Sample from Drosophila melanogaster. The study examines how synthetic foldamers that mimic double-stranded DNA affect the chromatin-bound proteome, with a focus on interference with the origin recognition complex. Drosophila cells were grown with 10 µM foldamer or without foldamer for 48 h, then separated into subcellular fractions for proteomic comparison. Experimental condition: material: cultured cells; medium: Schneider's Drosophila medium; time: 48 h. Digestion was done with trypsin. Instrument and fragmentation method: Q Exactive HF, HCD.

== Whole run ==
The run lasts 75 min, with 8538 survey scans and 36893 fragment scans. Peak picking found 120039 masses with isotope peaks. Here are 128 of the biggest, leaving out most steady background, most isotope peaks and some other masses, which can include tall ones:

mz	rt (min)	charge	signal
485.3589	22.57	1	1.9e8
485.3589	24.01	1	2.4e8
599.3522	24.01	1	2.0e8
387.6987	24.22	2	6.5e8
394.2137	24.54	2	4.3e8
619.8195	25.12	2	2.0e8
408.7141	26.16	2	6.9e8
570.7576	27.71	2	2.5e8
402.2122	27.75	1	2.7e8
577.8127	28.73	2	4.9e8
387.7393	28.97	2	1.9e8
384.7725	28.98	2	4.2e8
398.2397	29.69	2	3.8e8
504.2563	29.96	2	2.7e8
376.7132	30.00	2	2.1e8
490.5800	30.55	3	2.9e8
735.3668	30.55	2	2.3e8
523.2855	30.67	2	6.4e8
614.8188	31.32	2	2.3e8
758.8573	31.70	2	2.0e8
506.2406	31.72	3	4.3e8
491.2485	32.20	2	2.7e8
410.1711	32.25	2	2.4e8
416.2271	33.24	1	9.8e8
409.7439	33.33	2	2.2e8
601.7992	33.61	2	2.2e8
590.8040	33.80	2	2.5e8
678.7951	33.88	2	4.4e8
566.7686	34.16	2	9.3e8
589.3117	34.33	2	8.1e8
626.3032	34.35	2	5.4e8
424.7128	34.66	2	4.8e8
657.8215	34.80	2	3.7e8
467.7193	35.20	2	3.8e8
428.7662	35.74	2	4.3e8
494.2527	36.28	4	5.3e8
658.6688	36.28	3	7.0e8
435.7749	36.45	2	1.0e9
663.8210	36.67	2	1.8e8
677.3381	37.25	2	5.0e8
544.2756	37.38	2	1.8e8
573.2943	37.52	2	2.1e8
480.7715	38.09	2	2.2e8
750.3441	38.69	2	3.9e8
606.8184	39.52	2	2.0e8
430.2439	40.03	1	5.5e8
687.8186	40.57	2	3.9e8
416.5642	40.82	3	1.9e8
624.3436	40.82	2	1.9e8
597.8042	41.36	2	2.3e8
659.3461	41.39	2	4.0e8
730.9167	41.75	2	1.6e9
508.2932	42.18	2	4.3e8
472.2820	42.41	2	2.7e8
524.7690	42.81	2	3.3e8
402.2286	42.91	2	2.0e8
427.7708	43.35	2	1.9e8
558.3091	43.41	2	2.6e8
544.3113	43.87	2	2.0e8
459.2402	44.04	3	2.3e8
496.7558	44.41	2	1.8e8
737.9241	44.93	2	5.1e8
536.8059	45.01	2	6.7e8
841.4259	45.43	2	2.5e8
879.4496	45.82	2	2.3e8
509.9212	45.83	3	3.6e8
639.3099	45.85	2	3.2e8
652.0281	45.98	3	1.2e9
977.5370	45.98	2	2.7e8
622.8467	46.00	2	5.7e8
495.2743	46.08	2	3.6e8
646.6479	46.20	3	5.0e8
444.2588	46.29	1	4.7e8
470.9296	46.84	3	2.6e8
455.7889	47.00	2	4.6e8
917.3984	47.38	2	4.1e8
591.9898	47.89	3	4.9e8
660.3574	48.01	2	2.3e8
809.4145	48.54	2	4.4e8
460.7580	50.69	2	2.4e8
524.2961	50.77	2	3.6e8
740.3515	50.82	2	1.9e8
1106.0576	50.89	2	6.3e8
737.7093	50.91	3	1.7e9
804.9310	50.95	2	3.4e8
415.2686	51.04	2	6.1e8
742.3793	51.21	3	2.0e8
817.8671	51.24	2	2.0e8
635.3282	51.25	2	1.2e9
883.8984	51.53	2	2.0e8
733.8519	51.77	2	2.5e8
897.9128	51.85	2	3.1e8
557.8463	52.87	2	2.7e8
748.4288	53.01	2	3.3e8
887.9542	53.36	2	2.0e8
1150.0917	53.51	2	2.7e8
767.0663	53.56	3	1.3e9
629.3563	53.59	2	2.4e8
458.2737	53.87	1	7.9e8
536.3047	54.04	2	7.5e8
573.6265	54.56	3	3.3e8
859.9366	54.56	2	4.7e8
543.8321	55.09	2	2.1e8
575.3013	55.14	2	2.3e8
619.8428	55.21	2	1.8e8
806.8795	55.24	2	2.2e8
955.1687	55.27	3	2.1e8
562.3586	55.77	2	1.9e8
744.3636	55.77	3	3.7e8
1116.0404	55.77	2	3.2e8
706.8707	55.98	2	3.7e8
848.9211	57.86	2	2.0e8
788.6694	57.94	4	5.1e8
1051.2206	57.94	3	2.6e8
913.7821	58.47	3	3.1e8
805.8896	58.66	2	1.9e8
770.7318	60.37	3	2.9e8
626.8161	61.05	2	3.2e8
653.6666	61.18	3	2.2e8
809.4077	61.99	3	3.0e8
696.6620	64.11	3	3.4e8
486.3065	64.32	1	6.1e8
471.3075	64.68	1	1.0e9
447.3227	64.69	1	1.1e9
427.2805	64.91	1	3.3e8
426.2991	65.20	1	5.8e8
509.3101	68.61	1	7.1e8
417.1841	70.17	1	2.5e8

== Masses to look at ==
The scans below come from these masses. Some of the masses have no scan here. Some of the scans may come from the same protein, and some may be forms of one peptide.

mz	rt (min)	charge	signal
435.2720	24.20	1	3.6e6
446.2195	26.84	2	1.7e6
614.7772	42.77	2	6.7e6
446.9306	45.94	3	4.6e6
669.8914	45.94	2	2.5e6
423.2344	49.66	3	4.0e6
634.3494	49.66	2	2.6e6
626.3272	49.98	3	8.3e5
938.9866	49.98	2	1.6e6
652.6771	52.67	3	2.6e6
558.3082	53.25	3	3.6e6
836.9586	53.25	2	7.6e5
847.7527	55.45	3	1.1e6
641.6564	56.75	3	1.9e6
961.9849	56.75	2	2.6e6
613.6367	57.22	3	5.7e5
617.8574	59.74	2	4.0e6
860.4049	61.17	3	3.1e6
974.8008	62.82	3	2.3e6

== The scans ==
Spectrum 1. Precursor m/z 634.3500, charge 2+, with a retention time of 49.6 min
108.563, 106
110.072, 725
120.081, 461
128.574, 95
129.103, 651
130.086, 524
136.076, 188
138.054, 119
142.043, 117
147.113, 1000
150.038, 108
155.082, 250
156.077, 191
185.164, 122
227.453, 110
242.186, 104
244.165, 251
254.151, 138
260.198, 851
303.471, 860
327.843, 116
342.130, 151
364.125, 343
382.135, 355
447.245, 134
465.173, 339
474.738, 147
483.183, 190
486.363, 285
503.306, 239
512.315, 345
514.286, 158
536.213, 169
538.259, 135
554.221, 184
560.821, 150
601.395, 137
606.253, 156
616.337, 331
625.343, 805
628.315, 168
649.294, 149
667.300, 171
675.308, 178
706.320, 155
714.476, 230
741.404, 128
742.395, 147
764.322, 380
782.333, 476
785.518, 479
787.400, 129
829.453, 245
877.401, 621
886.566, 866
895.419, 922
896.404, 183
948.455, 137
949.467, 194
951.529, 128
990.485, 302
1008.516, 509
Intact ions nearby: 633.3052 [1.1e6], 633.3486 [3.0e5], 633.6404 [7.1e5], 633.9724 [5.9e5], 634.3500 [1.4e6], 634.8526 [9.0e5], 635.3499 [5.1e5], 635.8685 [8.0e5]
Ions assigned: 147.113 (y1 +K); 260.198 (y2 +I); 486.363 (y4 +LI); 601.395 (y5 +D); 714.476 (y6 +L); 785.518 (y7 +A); 886.566 (y8 +T); 512.315 (y9++ +H); 382.135 (b3 +EDH); 483.183 (b4 +T); 554.221 (b5 +A); 667.300 (b6 +L); 782.333 (b7 +D); 895.419 (b8 +L); 1008.516 (b9 +I); 129.103 (y1-H2O); 130.086 (y1-NH3); 242.186 (y2-H2O); 503.306 (y9-H2O++); 560.821 (y10-H2O++); 364.125 (b3-H2O); 465.173 (b4-H2O); 536.213 (b5-H2O); 649.294 (b6-H2O); 764.322 (b7-H2O); 877.401 (b8-H2O); 990.485 (b9-H2O); 625.343 (precursor-H2O++); 110.072 (imm H)
First choice: EDHTALDLIIK (prob. 99%)

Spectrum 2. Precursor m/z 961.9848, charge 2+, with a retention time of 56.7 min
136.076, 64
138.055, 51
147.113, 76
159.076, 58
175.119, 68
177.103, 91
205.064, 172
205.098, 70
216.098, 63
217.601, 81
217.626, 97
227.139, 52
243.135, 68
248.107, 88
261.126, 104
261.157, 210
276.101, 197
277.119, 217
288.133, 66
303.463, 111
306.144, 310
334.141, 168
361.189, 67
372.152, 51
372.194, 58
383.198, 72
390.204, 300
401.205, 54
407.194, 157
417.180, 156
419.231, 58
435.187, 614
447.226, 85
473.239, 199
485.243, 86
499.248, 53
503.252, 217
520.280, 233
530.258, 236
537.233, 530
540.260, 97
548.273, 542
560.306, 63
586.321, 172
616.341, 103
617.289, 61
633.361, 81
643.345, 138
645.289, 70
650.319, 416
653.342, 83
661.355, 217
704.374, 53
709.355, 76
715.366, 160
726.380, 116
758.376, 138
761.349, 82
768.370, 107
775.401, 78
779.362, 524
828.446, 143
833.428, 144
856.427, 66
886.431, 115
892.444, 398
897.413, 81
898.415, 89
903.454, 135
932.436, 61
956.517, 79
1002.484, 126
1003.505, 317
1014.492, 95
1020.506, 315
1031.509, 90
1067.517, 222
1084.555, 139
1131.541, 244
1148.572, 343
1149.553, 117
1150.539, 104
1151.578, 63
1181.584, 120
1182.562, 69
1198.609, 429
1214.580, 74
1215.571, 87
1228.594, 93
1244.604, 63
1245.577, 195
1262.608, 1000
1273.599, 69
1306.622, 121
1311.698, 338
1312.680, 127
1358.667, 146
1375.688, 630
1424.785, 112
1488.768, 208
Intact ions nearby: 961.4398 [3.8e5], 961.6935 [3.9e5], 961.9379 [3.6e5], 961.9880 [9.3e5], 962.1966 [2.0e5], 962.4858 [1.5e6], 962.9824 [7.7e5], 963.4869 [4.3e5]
Ions assigned: 147.113 (y1 +K); 261.157 (y2 +N); 390.204 (y3 +E); 537.233 (y4 +M[+15.9949]); 650.319 (y5 +I); 779.362 (y6 +E); 892.444 (y7 +L); 1020.506 (y8 +Q); 1148.572 (y9 +Q); 1262.608 (y10 +N); 1375.688 (y11 +L); 1488.768 (y12 +L); 159.076 (b2 +TG); 306.144 (b3 +F); 435.187 (b4 +E); 548.273 (b5 +L); 661.355 (b6 +L); 775.401 (b7 +N); 903.454 (b8 +Q); 1031.509 (b9 +Q); 372.194 (y3-H2O); 586.321 (y5-CH4SO); 715.366 (y6-CH4SO); 761.349 (y6-H2O); 828.446 (y7-CH4SO); 1002.484 (y8-H2O); 1131.541 (y9-NH3); 1198.609 (y10-CH4SO); 1244.604 (y10-H2O); 1245.577 (y10-NH3); 1311.698 (y11-CH4SO); 1358.667 (y11-NH3); 288.133 (b3-H2O); 417.180 (b4-H2O); 530.258 (b5-H2O); 643.345 (b6-H2O); 758.376 (b7-NH3); 886.431 (b8-NH3); 1014.492 (b9-NH3); 407.194 (a4); 520.280 (a5); 633.361 (a6); 177.103 (int GF-CO); 205.098 (int GF); 243.135 (int EL); 261.126 (int IM[+15.9949]); 277.119 (int FE); 334.141 (int GFE); 447.226 (int GFEL); 499.248 (int QQLE); 503.252 (int LEIM[+15.9949])
First choice: TGFELLNQQLEIM[+15.9949]ENK (prob. 99%)

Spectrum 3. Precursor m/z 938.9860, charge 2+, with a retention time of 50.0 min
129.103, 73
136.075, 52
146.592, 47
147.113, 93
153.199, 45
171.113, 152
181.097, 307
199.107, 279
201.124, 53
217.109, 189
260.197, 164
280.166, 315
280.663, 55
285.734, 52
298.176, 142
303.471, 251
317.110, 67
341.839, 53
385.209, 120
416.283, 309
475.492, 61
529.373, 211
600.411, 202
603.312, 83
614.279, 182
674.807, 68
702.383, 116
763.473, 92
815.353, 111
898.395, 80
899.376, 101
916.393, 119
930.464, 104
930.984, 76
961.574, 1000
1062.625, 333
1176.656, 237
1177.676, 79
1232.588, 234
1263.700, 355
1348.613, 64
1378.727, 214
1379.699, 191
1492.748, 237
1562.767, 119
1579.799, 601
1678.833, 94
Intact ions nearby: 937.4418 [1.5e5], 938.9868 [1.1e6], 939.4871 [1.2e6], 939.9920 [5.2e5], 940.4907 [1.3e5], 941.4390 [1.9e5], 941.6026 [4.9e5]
Ions assigned: 147.113 (y1 +K); 260.197 (y2 +L); 416.283 (y4 +GV); 529.373 (y5 +L); 600.411 (y6 +A); 763.473 (y7 +Y); 961.574 (y9 +PT); 1062.625 (y10 +T); 1176.656 (y11 +N); 1263.700 (y12 +S); 1378.727 (y13 +D); 1492.748 (y14 +N); 1579.799 (y15 +S); 1678.833 (y16 +V); 199.107 (b2 +PT); 298.176 (b3 +V); 385.209 (b4 +S); 614.279 (b6 +ND); 815.353 (b8 +SN); 916.393 (b9 +T); 1348.613 (b13); 129.103 (y1-H2O); 1562.767 (y15-NH3); 181.097 (b2-H2O); 280.166 (b3-H2O); 898.395 (b9-H2O); 899.376 (b9-NH3); 171.113 (a2); 930.464 (precursor-NH3++); 201.124 (int TV); 317.110 (int SND); 603.312 (int PTYALG); 136.075 (imm Y)
First choice: PTVSNDSNTPTYALGVLK (prob. 99%)

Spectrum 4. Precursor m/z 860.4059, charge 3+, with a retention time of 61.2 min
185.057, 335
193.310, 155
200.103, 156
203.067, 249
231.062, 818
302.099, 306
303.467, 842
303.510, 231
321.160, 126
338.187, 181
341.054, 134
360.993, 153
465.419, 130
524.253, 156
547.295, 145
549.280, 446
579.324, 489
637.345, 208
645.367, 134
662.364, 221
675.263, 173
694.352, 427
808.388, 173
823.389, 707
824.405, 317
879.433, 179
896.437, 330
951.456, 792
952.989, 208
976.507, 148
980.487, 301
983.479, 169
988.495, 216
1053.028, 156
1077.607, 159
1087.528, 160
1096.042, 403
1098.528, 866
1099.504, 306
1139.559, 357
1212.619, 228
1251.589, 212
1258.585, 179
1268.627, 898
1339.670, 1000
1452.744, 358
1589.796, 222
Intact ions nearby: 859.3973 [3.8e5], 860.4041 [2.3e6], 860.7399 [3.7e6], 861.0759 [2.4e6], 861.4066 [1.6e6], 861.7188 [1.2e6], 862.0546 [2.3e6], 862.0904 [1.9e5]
Ions assigned: 338.187 (y2 +YR); 579.324 (y4 +QL); 694.352 (y5 +D); 823.389 (y6 +E); 951.456 (y7 +Q); 1098.528 (y8 +F); 1268.627 (y10 +GL); 1339.670 (y11 +A); 1452.744 (y12 +L); 1589.796 (y13 +H); 896.437 (y15++ +SD); 952.989 (y16++ +L); 988.495 (y17++ +A); 1096.042 (y19++ +SQ); 1139.559 (y20++ +S); 231.062 (b2 +DD); 302.099 (b3 +A); 675.263 (b7); 321.160 (y2-NH3); 1251.589 (y10-NH3); 1087.528 (y19-NH3++); 203.067 (a2); 200.103 (int QA)
First choice: DDASSQALSDHLAGLFQEDQLYR (prob. 99%)

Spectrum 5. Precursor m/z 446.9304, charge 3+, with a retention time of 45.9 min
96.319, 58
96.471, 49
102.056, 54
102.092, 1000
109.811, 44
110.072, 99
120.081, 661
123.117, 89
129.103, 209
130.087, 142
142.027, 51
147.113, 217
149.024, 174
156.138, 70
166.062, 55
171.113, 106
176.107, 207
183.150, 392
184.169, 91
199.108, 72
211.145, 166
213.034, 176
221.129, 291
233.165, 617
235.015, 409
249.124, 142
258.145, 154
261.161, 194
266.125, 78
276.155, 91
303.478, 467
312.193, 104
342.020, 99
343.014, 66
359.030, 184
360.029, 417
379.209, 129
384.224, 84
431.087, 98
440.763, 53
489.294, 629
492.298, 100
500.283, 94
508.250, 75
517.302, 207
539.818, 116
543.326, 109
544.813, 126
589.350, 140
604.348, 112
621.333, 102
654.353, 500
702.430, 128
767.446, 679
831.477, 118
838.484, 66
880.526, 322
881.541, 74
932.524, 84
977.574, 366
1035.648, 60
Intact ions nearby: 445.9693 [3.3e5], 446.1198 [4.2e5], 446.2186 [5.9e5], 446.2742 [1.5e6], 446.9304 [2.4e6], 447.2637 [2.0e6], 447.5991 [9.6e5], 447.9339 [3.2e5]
Ions assigned: 147.113 (y1 +K); 276.155 (y2 +E); 517.302 (y4 +QI); 654.353 (y5 +H); 767.446 (y6 +L); 384.224 (y6++); 880.526 (y7 +I); 440.763 (y7++); 977.574 (y8 +P); 489.294 (y8++); 539.818 (y9++ +T); 261.161 (b2 +IF); 129.103 (y1-H2O); 130.087 (y1-NH3); 258.145 (y2-H2O); 604.348 (y10-H2O++); 932.524 (b8-H2O); 233.165 (a2); 171.113 (int TP-CO); 183.150 (int PI-CO); 199.108 (int TP); 211.145 (int PI); 221.129 (int FT-CO); 249.124 (int FT); 266.125 (int HQ); 312.193 (int TPI); 379.209 (int LHQ); 508.250 (int HQIE); 589.350 (int PILHQ); 702.430 (int PILHQI); 102.056 (imm E); 110.072 (imm H); 120.081 (imm F)
First choice: IFTPILHQIEK (prob. 99%)

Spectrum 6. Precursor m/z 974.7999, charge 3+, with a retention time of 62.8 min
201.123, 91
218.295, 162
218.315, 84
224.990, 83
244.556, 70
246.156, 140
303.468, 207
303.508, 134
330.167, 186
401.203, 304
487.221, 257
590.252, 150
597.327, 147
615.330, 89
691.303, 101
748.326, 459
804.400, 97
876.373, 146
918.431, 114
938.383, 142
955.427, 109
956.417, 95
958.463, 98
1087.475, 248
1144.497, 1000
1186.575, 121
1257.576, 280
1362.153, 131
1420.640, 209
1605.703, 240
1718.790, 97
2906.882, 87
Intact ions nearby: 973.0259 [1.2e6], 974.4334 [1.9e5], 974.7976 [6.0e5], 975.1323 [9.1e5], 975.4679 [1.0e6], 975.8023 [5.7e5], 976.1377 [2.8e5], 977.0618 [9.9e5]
Ions assigned: 246.156 (y2 +AR); 590.252 (y5 +NDD); 691.303 (y6 +T); 748.326 (y7 +G); 876.373 (y8 +Q); 487.221 (y9++ +P); 1087.475 (y10 +N); 1144.497 (y11 +G); 1257.576 (y12 +L); 1420.640 (y13 +Y); 1605.703 (y15 +GQ); 1718.790 (y16 +L); 201.123 (b2 +SI); 330.167 (b3 +E); 401.203 (b4 +A); 615.330 (b6 +LT); 958.463 (b9 +LDD); 955.427 (y9-H2O); 956.417 (y9-NH3); 597.327 (b6-H2O); 1186.575 (b11-H2O)
First choice: SIEALTLDDM[+15.9949]VLGQYLGNPQGTNDDAR (prob. 99%)

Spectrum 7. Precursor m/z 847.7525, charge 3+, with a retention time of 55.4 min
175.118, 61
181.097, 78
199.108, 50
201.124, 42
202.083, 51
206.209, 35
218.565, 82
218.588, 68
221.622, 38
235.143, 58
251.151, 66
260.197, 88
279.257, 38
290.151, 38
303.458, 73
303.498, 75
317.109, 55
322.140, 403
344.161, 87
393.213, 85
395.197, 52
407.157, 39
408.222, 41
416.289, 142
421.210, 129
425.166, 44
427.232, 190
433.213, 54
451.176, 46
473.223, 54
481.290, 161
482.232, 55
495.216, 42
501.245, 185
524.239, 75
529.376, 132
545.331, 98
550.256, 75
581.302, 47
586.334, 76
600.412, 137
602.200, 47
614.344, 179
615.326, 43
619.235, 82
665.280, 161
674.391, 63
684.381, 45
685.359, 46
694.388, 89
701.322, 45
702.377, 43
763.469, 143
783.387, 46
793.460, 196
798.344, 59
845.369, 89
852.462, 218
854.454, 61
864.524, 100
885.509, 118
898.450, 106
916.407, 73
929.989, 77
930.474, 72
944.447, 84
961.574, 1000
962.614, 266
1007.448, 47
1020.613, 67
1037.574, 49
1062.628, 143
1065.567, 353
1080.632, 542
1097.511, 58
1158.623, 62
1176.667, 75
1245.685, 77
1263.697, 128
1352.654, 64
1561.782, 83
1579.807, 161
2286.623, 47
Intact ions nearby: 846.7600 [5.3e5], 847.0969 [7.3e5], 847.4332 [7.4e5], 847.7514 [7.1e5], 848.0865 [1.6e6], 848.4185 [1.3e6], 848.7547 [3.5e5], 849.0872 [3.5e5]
Relative to scan 3, this peptide measures about 664.28 Da heavier. Recurring here: that scan's y5, y6, y7, y9, y10, y11, y12 and y15.
Ions assigned: 260.197 (y2 +LK); 416.289 (y4 +GV); 529.376 (y5 +L); 600.412 (y6 +A); 763.469 (y7 +Y); 864.524 (y8 +T); 961.574 (y9 +P); 481.290 (y9++); 1062.628 (y10 +T); 1176.667 (y11 +N); 1263.697 (y12 +S); 1579.807 (y15 +SND); 322.140 (b3 +TGY); 421.210 (b4 +V); 550.256 (b5 +E); 665.280 (b6 +D); 1245.685 (y12-H2O); 1561.782 (y15-H2O); 929.989 (y18-H2O++); 930.474 (y18-NH3++); 845.369 (b8-H2O); 944.447 (b9-H2O); 393.213 (a4); 181.097 (int PT-H2O); 199.108 (int PT); 201.124 (int TV); 202.083 (int SN); 317.109 (int SND); 433.213 (int PTYA)
First choice: TGYVEDPTVSNDSNTPTYALGVLK (prob. 99%)

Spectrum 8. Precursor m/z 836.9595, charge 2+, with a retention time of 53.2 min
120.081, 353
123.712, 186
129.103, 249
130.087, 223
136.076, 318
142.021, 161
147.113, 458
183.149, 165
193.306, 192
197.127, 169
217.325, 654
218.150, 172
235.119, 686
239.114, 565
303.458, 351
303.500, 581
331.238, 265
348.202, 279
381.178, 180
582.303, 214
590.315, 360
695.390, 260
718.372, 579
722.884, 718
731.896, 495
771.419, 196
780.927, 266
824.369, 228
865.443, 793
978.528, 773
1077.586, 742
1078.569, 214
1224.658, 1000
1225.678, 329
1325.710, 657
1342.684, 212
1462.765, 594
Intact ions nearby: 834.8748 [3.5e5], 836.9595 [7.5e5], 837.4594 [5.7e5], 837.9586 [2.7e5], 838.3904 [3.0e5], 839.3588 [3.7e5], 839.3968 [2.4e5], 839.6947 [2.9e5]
Ions assigned: 147.113 (y1 +K); 218.150 (y2 +A); 331.238 (y3 +L); 590.315 (y6 +SGD); 718.372 (y8 +GA); 865.443 (y9 +F); 978.528 (y10 +I); 1077.586 (y11 +V); 1224.658 (y12 +F); 1325.710 (y13 +T); 1462.765 (y14 +H); 731.896 (y14++); 348.202 (b3 +IPH); 695.390 (b6 +TFV); 1342.684 (b13); 129.103 (y1-H2O); 130.087 (y1-NH3); 722.884 (y14-H2O++); 771.419 (y15-H2O++); 183.149 (a2); 235.119 (int PH); 239.114 (int HT); 582.303 (int PHTFV); 120.081 (imm F)
First choice: IPHTFVIFGASGDLAK (prob. 99%)

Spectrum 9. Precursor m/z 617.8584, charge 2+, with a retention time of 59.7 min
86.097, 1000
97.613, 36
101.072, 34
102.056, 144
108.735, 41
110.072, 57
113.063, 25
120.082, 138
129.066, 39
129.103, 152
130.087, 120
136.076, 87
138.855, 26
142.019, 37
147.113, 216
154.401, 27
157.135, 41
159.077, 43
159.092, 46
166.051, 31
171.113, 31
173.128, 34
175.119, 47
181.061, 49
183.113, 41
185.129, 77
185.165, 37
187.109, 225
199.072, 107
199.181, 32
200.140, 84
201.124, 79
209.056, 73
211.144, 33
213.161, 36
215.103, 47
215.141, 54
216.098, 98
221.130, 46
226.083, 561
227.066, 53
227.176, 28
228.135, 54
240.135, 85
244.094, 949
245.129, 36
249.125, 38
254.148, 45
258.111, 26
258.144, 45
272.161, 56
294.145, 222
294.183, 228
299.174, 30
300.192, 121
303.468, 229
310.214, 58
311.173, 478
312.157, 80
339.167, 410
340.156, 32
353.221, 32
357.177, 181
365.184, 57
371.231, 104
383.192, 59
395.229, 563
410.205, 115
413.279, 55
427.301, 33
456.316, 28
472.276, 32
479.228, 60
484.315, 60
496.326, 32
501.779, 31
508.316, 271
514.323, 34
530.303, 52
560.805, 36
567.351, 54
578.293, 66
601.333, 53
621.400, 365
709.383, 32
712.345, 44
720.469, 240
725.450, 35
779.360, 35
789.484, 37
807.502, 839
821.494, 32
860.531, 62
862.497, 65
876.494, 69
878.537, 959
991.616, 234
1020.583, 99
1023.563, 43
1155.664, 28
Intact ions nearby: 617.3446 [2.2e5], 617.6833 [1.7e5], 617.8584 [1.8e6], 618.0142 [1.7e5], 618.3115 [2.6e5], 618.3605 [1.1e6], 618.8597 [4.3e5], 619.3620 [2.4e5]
Ions assigned: 147.113 (y1 +K); 294.183 (y2 +F); 395.229 (y3 +T); 508.316 (y4 +I); 621.400 (y5 +L); 720.469 (y6 +V); 807.502 (y7 +S); 878.537 (y8 +A); 991.616 (y9 +I); 244.094 (b2 +EN); 357.177 (b3 +I); 129.103 (y1-H2O); 130.087 (y1-NH3); 789.484 (y7-H2O); 860.531 (y8-H2O); 226.083 (b2-H2O); 227.066 (b2-NH3); 339.167 (b3-H2O); 340.156 (b3-NH3); 410.205 (b4-H2O); 709.383 (b7-H2O); 102.056 (a1); 216.098 (a2); 157.135 (int IA-CO); 159.077 (int AS); 185.129 (int IA); 185.165 (int VL-CO); 187.109 (int SV); 199.181 (int LI-CO); 200.140 (int NI-CO); 213.161 (int VL); 215.141 (int IT); 221.130 (int TF-CO); 227.176 (int LI); 228.135 (int NI); 240.135 (int ASV-H2O); 249.125 (int TF); 258.144 (int ASV); 272.161 (int IAS); 299.174 (int NIA); 300.192 (int SVL); 371.231 (int IASV); 413.279 (int SVLI); 86.097 (imm L/I); 120.082 (imm F)
First choice: ENIASVLITFK (prob. 99%)

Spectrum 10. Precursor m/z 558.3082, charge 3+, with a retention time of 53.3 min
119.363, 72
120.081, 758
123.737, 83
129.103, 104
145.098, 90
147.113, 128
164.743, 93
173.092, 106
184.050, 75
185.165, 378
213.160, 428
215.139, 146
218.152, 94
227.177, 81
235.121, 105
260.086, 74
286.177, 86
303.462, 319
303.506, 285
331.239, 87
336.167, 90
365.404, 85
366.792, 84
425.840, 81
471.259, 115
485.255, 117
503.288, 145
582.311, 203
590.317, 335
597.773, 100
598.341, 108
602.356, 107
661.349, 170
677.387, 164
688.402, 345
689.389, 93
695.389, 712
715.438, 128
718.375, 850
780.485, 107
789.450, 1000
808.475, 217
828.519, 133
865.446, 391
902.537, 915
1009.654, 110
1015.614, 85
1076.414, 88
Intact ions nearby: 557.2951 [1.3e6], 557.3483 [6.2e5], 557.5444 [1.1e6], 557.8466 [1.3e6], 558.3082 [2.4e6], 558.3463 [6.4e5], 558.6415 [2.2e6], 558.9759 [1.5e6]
Same neutral mass as scan 8, in a different charge state and at about the same time. Recurring here: scan 8's b6, y1, y2, y3, y6, y8 and y9.
Ions assigned: 147.113 (y1 +K); 218.152 (y2 +A); 331.239 (y3 +L); 503.288 (y5 +GD); 590.317 (y6 +S); 661.349 (y7 +A); 718.375 (y8 +G); 865.446 (y9 +F); 695.389 (b6); 808.475 (b7 +I); 129.103 (y1-H2O); 677.387 (b6-H2O); 780.485 (a7); 336.167 (int PHT); 485.255 (int HTFV); 120.081 (imm F)
First choice: IPHTFVIFGASGDLAK (prob. 99%)
Looks chimeric with: VLITTDLLAR/2 at m/z 557.85, with 213.160 (b2); 688.402 (y6); 789.450 (y7); 902.537 (y8); 1015.614 (y9)

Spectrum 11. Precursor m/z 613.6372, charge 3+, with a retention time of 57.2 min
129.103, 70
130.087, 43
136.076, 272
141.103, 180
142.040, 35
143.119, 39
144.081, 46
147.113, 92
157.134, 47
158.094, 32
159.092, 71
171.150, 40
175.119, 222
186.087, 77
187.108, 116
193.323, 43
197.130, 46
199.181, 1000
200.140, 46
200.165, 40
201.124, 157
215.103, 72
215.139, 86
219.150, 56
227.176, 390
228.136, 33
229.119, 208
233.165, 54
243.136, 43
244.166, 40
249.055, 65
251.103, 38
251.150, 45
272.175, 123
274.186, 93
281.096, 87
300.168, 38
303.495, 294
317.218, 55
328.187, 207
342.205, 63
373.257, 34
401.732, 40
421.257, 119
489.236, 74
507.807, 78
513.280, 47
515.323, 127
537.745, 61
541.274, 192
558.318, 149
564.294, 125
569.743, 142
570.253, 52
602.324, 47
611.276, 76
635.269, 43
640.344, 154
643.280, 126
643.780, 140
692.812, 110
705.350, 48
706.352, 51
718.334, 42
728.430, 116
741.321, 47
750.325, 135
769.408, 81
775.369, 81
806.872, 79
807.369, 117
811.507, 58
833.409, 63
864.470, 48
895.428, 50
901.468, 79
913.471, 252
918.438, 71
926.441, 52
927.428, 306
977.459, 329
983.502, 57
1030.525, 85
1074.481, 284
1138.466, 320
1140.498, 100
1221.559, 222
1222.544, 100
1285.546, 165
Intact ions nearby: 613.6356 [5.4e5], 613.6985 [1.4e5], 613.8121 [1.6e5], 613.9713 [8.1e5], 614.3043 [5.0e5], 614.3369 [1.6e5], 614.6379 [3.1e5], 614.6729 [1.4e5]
Ions assigned: 175.119 (y1 +R); 274.186 (y2 +V); 421.257 (y3 +F); 558.318 (y4 +H); 705.350 (y5 +M[+15.9949]); 833.409 (y6 +Q); 977.459 (y8 +GS); 489.236 (y8++); 569.743 (y9++ +C[+58.0055]); 1285.546 (y10 +F); 643.280 (y10++); 692.812 (y11++ +V); 750.325 (y12++ +D); 806.872 (y13++ +L); 227.176 (b2 +LI); 158.094 (y1-NH3); 769.408 (y6-CH4SO); 913.471 (y8-CH4SO); 1074.481 (y9-CH4SO); 537.745 (y9-CH4SO++); 611.276 (y10-CH4SO++); 741.321 (y12-H2O++); 199.181 (a2); 328.187 (int LDV); 342.205 (int ILD); 643.780 (y10++ iso1); 807.369 (y13++ iso1)
First choice: LILDVFC[+58.0055]GSQM[+15.9949]HFVR (prob. 90%)

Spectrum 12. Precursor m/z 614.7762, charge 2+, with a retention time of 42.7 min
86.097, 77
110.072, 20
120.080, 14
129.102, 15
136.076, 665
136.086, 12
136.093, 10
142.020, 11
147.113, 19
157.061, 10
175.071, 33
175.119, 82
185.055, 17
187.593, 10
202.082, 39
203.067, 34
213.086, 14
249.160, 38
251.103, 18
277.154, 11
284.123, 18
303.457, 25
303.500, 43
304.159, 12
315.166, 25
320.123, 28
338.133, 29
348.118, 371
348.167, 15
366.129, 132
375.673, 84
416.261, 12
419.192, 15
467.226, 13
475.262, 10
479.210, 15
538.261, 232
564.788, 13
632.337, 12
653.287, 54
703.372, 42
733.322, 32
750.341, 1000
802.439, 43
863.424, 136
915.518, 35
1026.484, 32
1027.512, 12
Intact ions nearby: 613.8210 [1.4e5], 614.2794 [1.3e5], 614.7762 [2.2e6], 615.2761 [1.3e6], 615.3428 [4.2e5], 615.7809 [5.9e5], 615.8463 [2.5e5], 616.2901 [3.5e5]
Ions assigned: 175.119 (y1 +R); 304.159 (y2 +E); 467.226 (y3 +Y); 538.261 (y4 +A); 653.287 (y5 +D); 750.341 (y6 +P); 375.673 (y6++); 863.424 (y7 +L); 1026.484 (y8 +Y); 203.067 (b2 +DS); 366.129 (b3 +Y); 479.210 (b4 +L); 733.322 (y6-NH3); 185.055 (b2-H2O); 348.118 (b3-H2O); 175.071 (a2); 338.133 (a3); 213.086 (int PD); 249.160 (int YL-CO); 251.103 (int SY); 277.154 (int YL); 284.123 (int PDA); 86.097 (imm L/I); 136.076 (imm Y)
First choice: DSYLPDAYER (prob. 99%)

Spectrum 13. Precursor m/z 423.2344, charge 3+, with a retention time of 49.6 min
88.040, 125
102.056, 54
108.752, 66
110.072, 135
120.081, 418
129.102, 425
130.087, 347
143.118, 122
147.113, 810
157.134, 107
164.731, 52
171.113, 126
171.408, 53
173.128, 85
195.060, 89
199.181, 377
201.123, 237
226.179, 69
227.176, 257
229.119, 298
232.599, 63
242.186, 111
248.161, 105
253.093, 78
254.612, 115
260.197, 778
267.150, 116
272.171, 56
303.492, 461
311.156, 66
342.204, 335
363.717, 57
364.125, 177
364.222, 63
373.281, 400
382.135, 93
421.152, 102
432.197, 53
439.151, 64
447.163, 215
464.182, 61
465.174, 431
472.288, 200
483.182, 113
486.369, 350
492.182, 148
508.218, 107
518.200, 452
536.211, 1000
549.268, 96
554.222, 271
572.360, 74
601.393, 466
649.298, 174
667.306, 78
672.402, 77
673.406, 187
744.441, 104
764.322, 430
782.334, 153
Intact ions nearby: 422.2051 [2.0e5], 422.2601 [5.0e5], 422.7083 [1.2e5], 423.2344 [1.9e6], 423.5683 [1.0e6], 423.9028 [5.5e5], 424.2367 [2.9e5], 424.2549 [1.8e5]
Same neutral mass as scan 1, at another charge and at about the same time. The peaks in common include that scan's b4, b5, b6, b7, y1, y2, y4 and y5.
Ions assigned: 147.113 (y1 +K); 260.197 (y2 +I); 373.281 (y3 +I); 486.369 (y4 +L); 601.393 (y5 +D); 382.135 (b3 +EDH); 483.182 (b4 +T); 554.222 (b5 +A); 667.306 (b6 +L); 782.334 (b7 +D); 129.102 (y1-H2O); 130.087 (y1-NH3); 242.186 (y2-H2O); 364.125 (b3-H2O); 465.174 (b4-H2O); 536.211 (b5-H2O); 649.298 (b6-H2O); 764.322 (b7-H2O); 102.056 (a1); 199.181 (int LI-CO); 201.123 (int LD-CO); 227.176 (int LI); 229.119 (int LD); 253.093 (int DH); 342.204 (int LDL); 88.040 (imm D); 110.072 (imm H)
First choice: EDHTALDLIIK (prob. 99%)

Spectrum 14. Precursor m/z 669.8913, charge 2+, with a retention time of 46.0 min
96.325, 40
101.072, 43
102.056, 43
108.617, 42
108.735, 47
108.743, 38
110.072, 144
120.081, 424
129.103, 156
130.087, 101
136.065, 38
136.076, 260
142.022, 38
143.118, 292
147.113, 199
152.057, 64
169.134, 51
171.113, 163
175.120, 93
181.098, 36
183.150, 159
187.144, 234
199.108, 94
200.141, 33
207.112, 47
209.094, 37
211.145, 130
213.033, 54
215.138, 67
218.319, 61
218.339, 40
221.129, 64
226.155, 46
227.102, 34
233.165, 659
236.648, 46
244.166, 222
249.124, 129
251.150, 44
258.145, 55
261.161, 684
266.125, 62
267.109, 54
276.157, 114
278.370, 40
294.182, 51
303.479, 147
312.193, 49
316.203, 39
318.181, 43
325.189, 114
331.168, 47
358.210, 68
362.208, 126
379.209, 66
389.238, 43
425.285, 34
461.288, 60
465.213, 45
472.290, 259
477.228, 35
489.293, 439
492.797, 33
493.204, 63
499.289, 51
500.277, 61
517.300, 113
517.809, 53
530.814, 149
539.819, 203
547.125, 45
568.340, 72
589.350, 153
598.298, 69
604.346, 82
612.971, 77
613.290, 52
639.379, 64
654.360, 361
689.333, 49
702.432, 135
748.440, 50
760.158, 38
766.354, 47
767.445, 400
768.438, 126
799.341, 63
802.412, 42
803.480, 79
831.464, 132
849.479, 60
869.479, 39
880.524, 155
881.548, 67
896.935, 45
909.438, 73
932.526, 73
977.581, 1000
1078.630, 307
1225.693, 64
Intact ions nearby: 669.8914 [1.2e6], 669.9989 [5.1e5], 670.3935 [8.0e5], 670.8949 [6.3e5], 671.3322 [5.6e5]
Same neutral mass as scan 5, at another charge and at about the same time. The peaks in common include that scan's y2, y4, y5, y6, y7, y8, y8++ and y9++.
Ions assigned: 147.113 (y1 +K); 276.157 (y2 +E); 389.238 (y3 +I); 517.300 (y4 +Q); 654.360 (y5 +H); 767.445 (y6 +L); 880.524 (y7 +I); 977.581 (y8 +P); 489.293 (y8++); 1078.630 (y9 +T); 539.819 (y9++); 1225.693 (y10 +F); 261.161 (b2 +IF); 362.208 (b3 +T); 129.103 (y1-H2O); 130.087 (y1-NH3); 258.145 (y2-H2O); 499.289 (y4-H2O); 500.277 (y4-NH3); 530.814 (y9-H2O++); 604.346 (y10-H2O++); 233.165 (a2); 171.113 (int TP-CO); 181.098 (int TP-H2O); 183.150 (int PI-CO); 199.108 (int TP); 211.145 (int PI); 221.129 (int FT-CO); 249.124 (int FT); 251.150 (int LH); 266.125 (int HQ); 294.182 (int TPI-H2O); 312.193 (int TPI); 379.209 (int LHQ); 461.288 (int PILH); 589.350 (int PILHQ); 702.432 (int PILHQI); 101.072 (imm Q); 102.056 (imm E); 110.072 (imm H); 120.081 (imm F)
First choice: IFTPILHQIEK (prob. 99%)

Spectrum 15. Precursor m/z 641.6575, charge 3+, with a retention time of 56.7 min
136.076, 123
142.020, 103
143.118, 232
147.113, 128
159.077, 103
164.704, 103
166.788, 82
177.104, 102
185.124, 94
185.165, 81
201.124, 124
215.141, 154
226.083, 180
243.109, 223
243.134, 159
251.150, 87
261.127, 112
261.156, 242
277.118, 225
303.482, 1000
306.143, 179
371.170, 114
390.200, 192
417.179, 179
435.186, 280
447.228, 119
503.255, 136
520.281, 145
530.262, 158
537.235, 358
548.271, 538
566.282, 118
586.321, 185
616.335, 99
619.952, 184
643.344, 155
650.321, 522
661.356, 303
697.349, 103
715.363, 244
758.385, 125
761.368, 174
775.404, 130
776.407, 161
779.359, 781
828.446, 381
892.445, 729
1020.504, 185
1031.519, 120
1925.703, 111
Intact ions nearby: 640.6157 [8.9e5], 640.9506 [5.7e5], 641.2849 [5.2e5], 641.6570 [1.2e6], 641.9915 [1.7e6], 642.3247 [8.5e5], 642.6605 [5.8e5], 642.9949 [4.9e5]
Same neutral mass as scan 2, in a different charge state and at about the same time. Recurring here: that scan's y1, y2, y3, y4, y5, y6, y7 and y8.
Ions assigned: 147.113 (y1 +K); 261.156 (y2 +N); 390.200 (y3 +E); 537.235 (y4 +M[+15.9949]); 650.321 (y5 +I); 779.359 (y6 +E); 892.445 (y7 +L); 1020.504 (y8 +Q); 159.077 (b2 +TG); 306.143 (b3 +F); 435.186 (b4 +E); 548.271 (b5 +L); 661.356 (b6 +L); 775.404 (b7 +N); 1031.519 (b9 +QQ); 586.321 (y5-CH4SO); 715.363 (y6-CH4SO); 828.446 (y7-CH4SO); 417.179 (b4-H2O); 530.262 (b5-H2O); 643.344 (b6-H2O); 520.281 (a5); 215.141 (int EL-CO); 243.109 (int NQ); 243.134 (int EL); 261.127 (int IM[+15.9949]); 277.118 (int FE); 371.170 (int NQQ); 447.228 (int GFEL); 503.255 (int LEIM[+15.9949])
First choice: TGFELLNQQLEIM[+15.9949]ENK (prob. 99%)

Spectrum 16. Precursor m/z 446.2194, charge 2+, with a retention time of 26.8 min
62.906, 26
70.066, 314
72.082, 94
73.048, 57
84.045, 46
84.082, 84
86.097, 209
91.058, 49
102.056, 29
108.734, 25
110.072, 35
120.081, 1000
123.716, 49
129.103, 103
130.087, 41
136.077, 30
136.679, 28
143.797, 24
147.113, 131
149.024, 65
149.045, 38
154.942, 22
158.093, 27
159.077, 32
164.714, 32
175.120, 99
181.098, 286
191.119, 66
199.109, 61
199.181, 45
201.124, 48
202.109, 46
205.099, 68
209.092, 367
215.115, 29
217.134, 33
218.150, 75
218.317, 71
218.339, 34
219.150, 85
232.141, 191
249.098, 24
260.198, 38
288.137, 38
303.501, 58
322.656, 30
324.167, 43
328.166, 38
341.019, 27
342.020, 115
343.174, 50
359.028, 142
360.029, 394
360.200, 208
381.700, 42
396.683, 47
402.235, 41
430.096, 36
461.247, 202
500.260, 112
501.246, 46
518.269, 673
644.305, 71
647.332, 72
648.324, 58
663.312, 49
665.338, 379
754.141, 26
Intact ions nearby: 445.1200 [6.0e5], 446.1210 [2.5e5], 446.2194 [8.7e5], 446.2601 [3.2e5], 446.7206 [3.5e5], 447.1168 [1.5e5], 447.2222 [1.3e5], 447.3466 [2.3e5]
Ions assigned: 175.120 (y1 +R); 232.141 (y2 +G); 360.200 (y3 +Q); 461.247 (y4 +T); 518.269 (y5 +G); 665.338 (y6 +F); 381.700 (y7++ +P); 158.093 (y1-NH3); 215.115 (y2-NH3); 343.174 (y3-NH3); 500.260 (y5-H2O); 501.246 (y5-NH3); 647.332 (y6-H2O); 324.167 (y6-H2O++); 209.092 (b2-H2O); 102.056 (a1); 199.109 (a2); 159.077 (int GT); 205.099 (int FG); 70.066 (imm P); 84.045 (imm E-H2O); 120.081 (imm F)
First choice: EPFGTQGR (prob. 99%)

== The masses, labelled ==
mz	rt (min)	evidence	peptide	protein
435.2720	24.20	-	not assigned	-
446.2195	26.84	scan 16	EPFGTQGR	G6pd
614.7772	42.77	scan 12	DSYLPDAYER	G6pd
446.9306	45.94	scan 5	IFTPILHQIEK	G6pd
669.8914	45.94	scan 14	IFTPILHQIEK	G6pd
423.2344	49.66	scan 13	EDHTALDLIIK	G6pd
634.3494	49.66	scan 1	EDHTALDLIIK	G6pd
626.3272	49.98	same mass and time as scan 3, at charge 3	PTVSNDSNTPTYALGVLK	G6pd
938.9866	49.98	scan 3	PTVSNDSNTPTYALGVLK	G6pd
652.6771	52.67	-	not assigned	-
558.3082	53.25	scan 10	IPHTFVIFGASGDLAK	G6pd
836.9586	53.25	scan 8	IPHTFVIFGASGDLAK	G6pd
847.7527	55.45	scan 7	TGYVEDPTVSNDSNTPTYALGVLK	G6pd
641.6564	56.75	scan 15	TGFELLNQQLEIM[+15.9949]ENK	G6pd
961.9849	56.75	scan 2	TGFELLNQQLEIM[+15.9949]ENK	G6pd
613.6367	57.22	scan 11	LILDVFC[+58.0055]GSQM[+15.9949]HFVR	G6pd
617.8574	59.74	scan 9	ENIASVLITFK	G6pd
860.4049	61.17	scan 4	DDASSQALSDHLAGLFQEDQLYR	G6pd
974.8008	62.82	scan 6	SIEALTLDDM[+15.9949]VLGQYLGNPQGTNDDAR	G6pd

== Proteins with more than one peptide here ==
- Scans 1, 2, 3, 4, 5, 6, 7, 8, 9, 10, 11, 12, 13, 14, 15 and 16: 12 peptides of Glucose-6-phosphate 1-dehydrogenase (G6pd, P12646). These scans cover residues 6-16, 34-49, 120-135, 180-202, 232-250, 298-348, 435-459 and 469-479 of its 524 residues.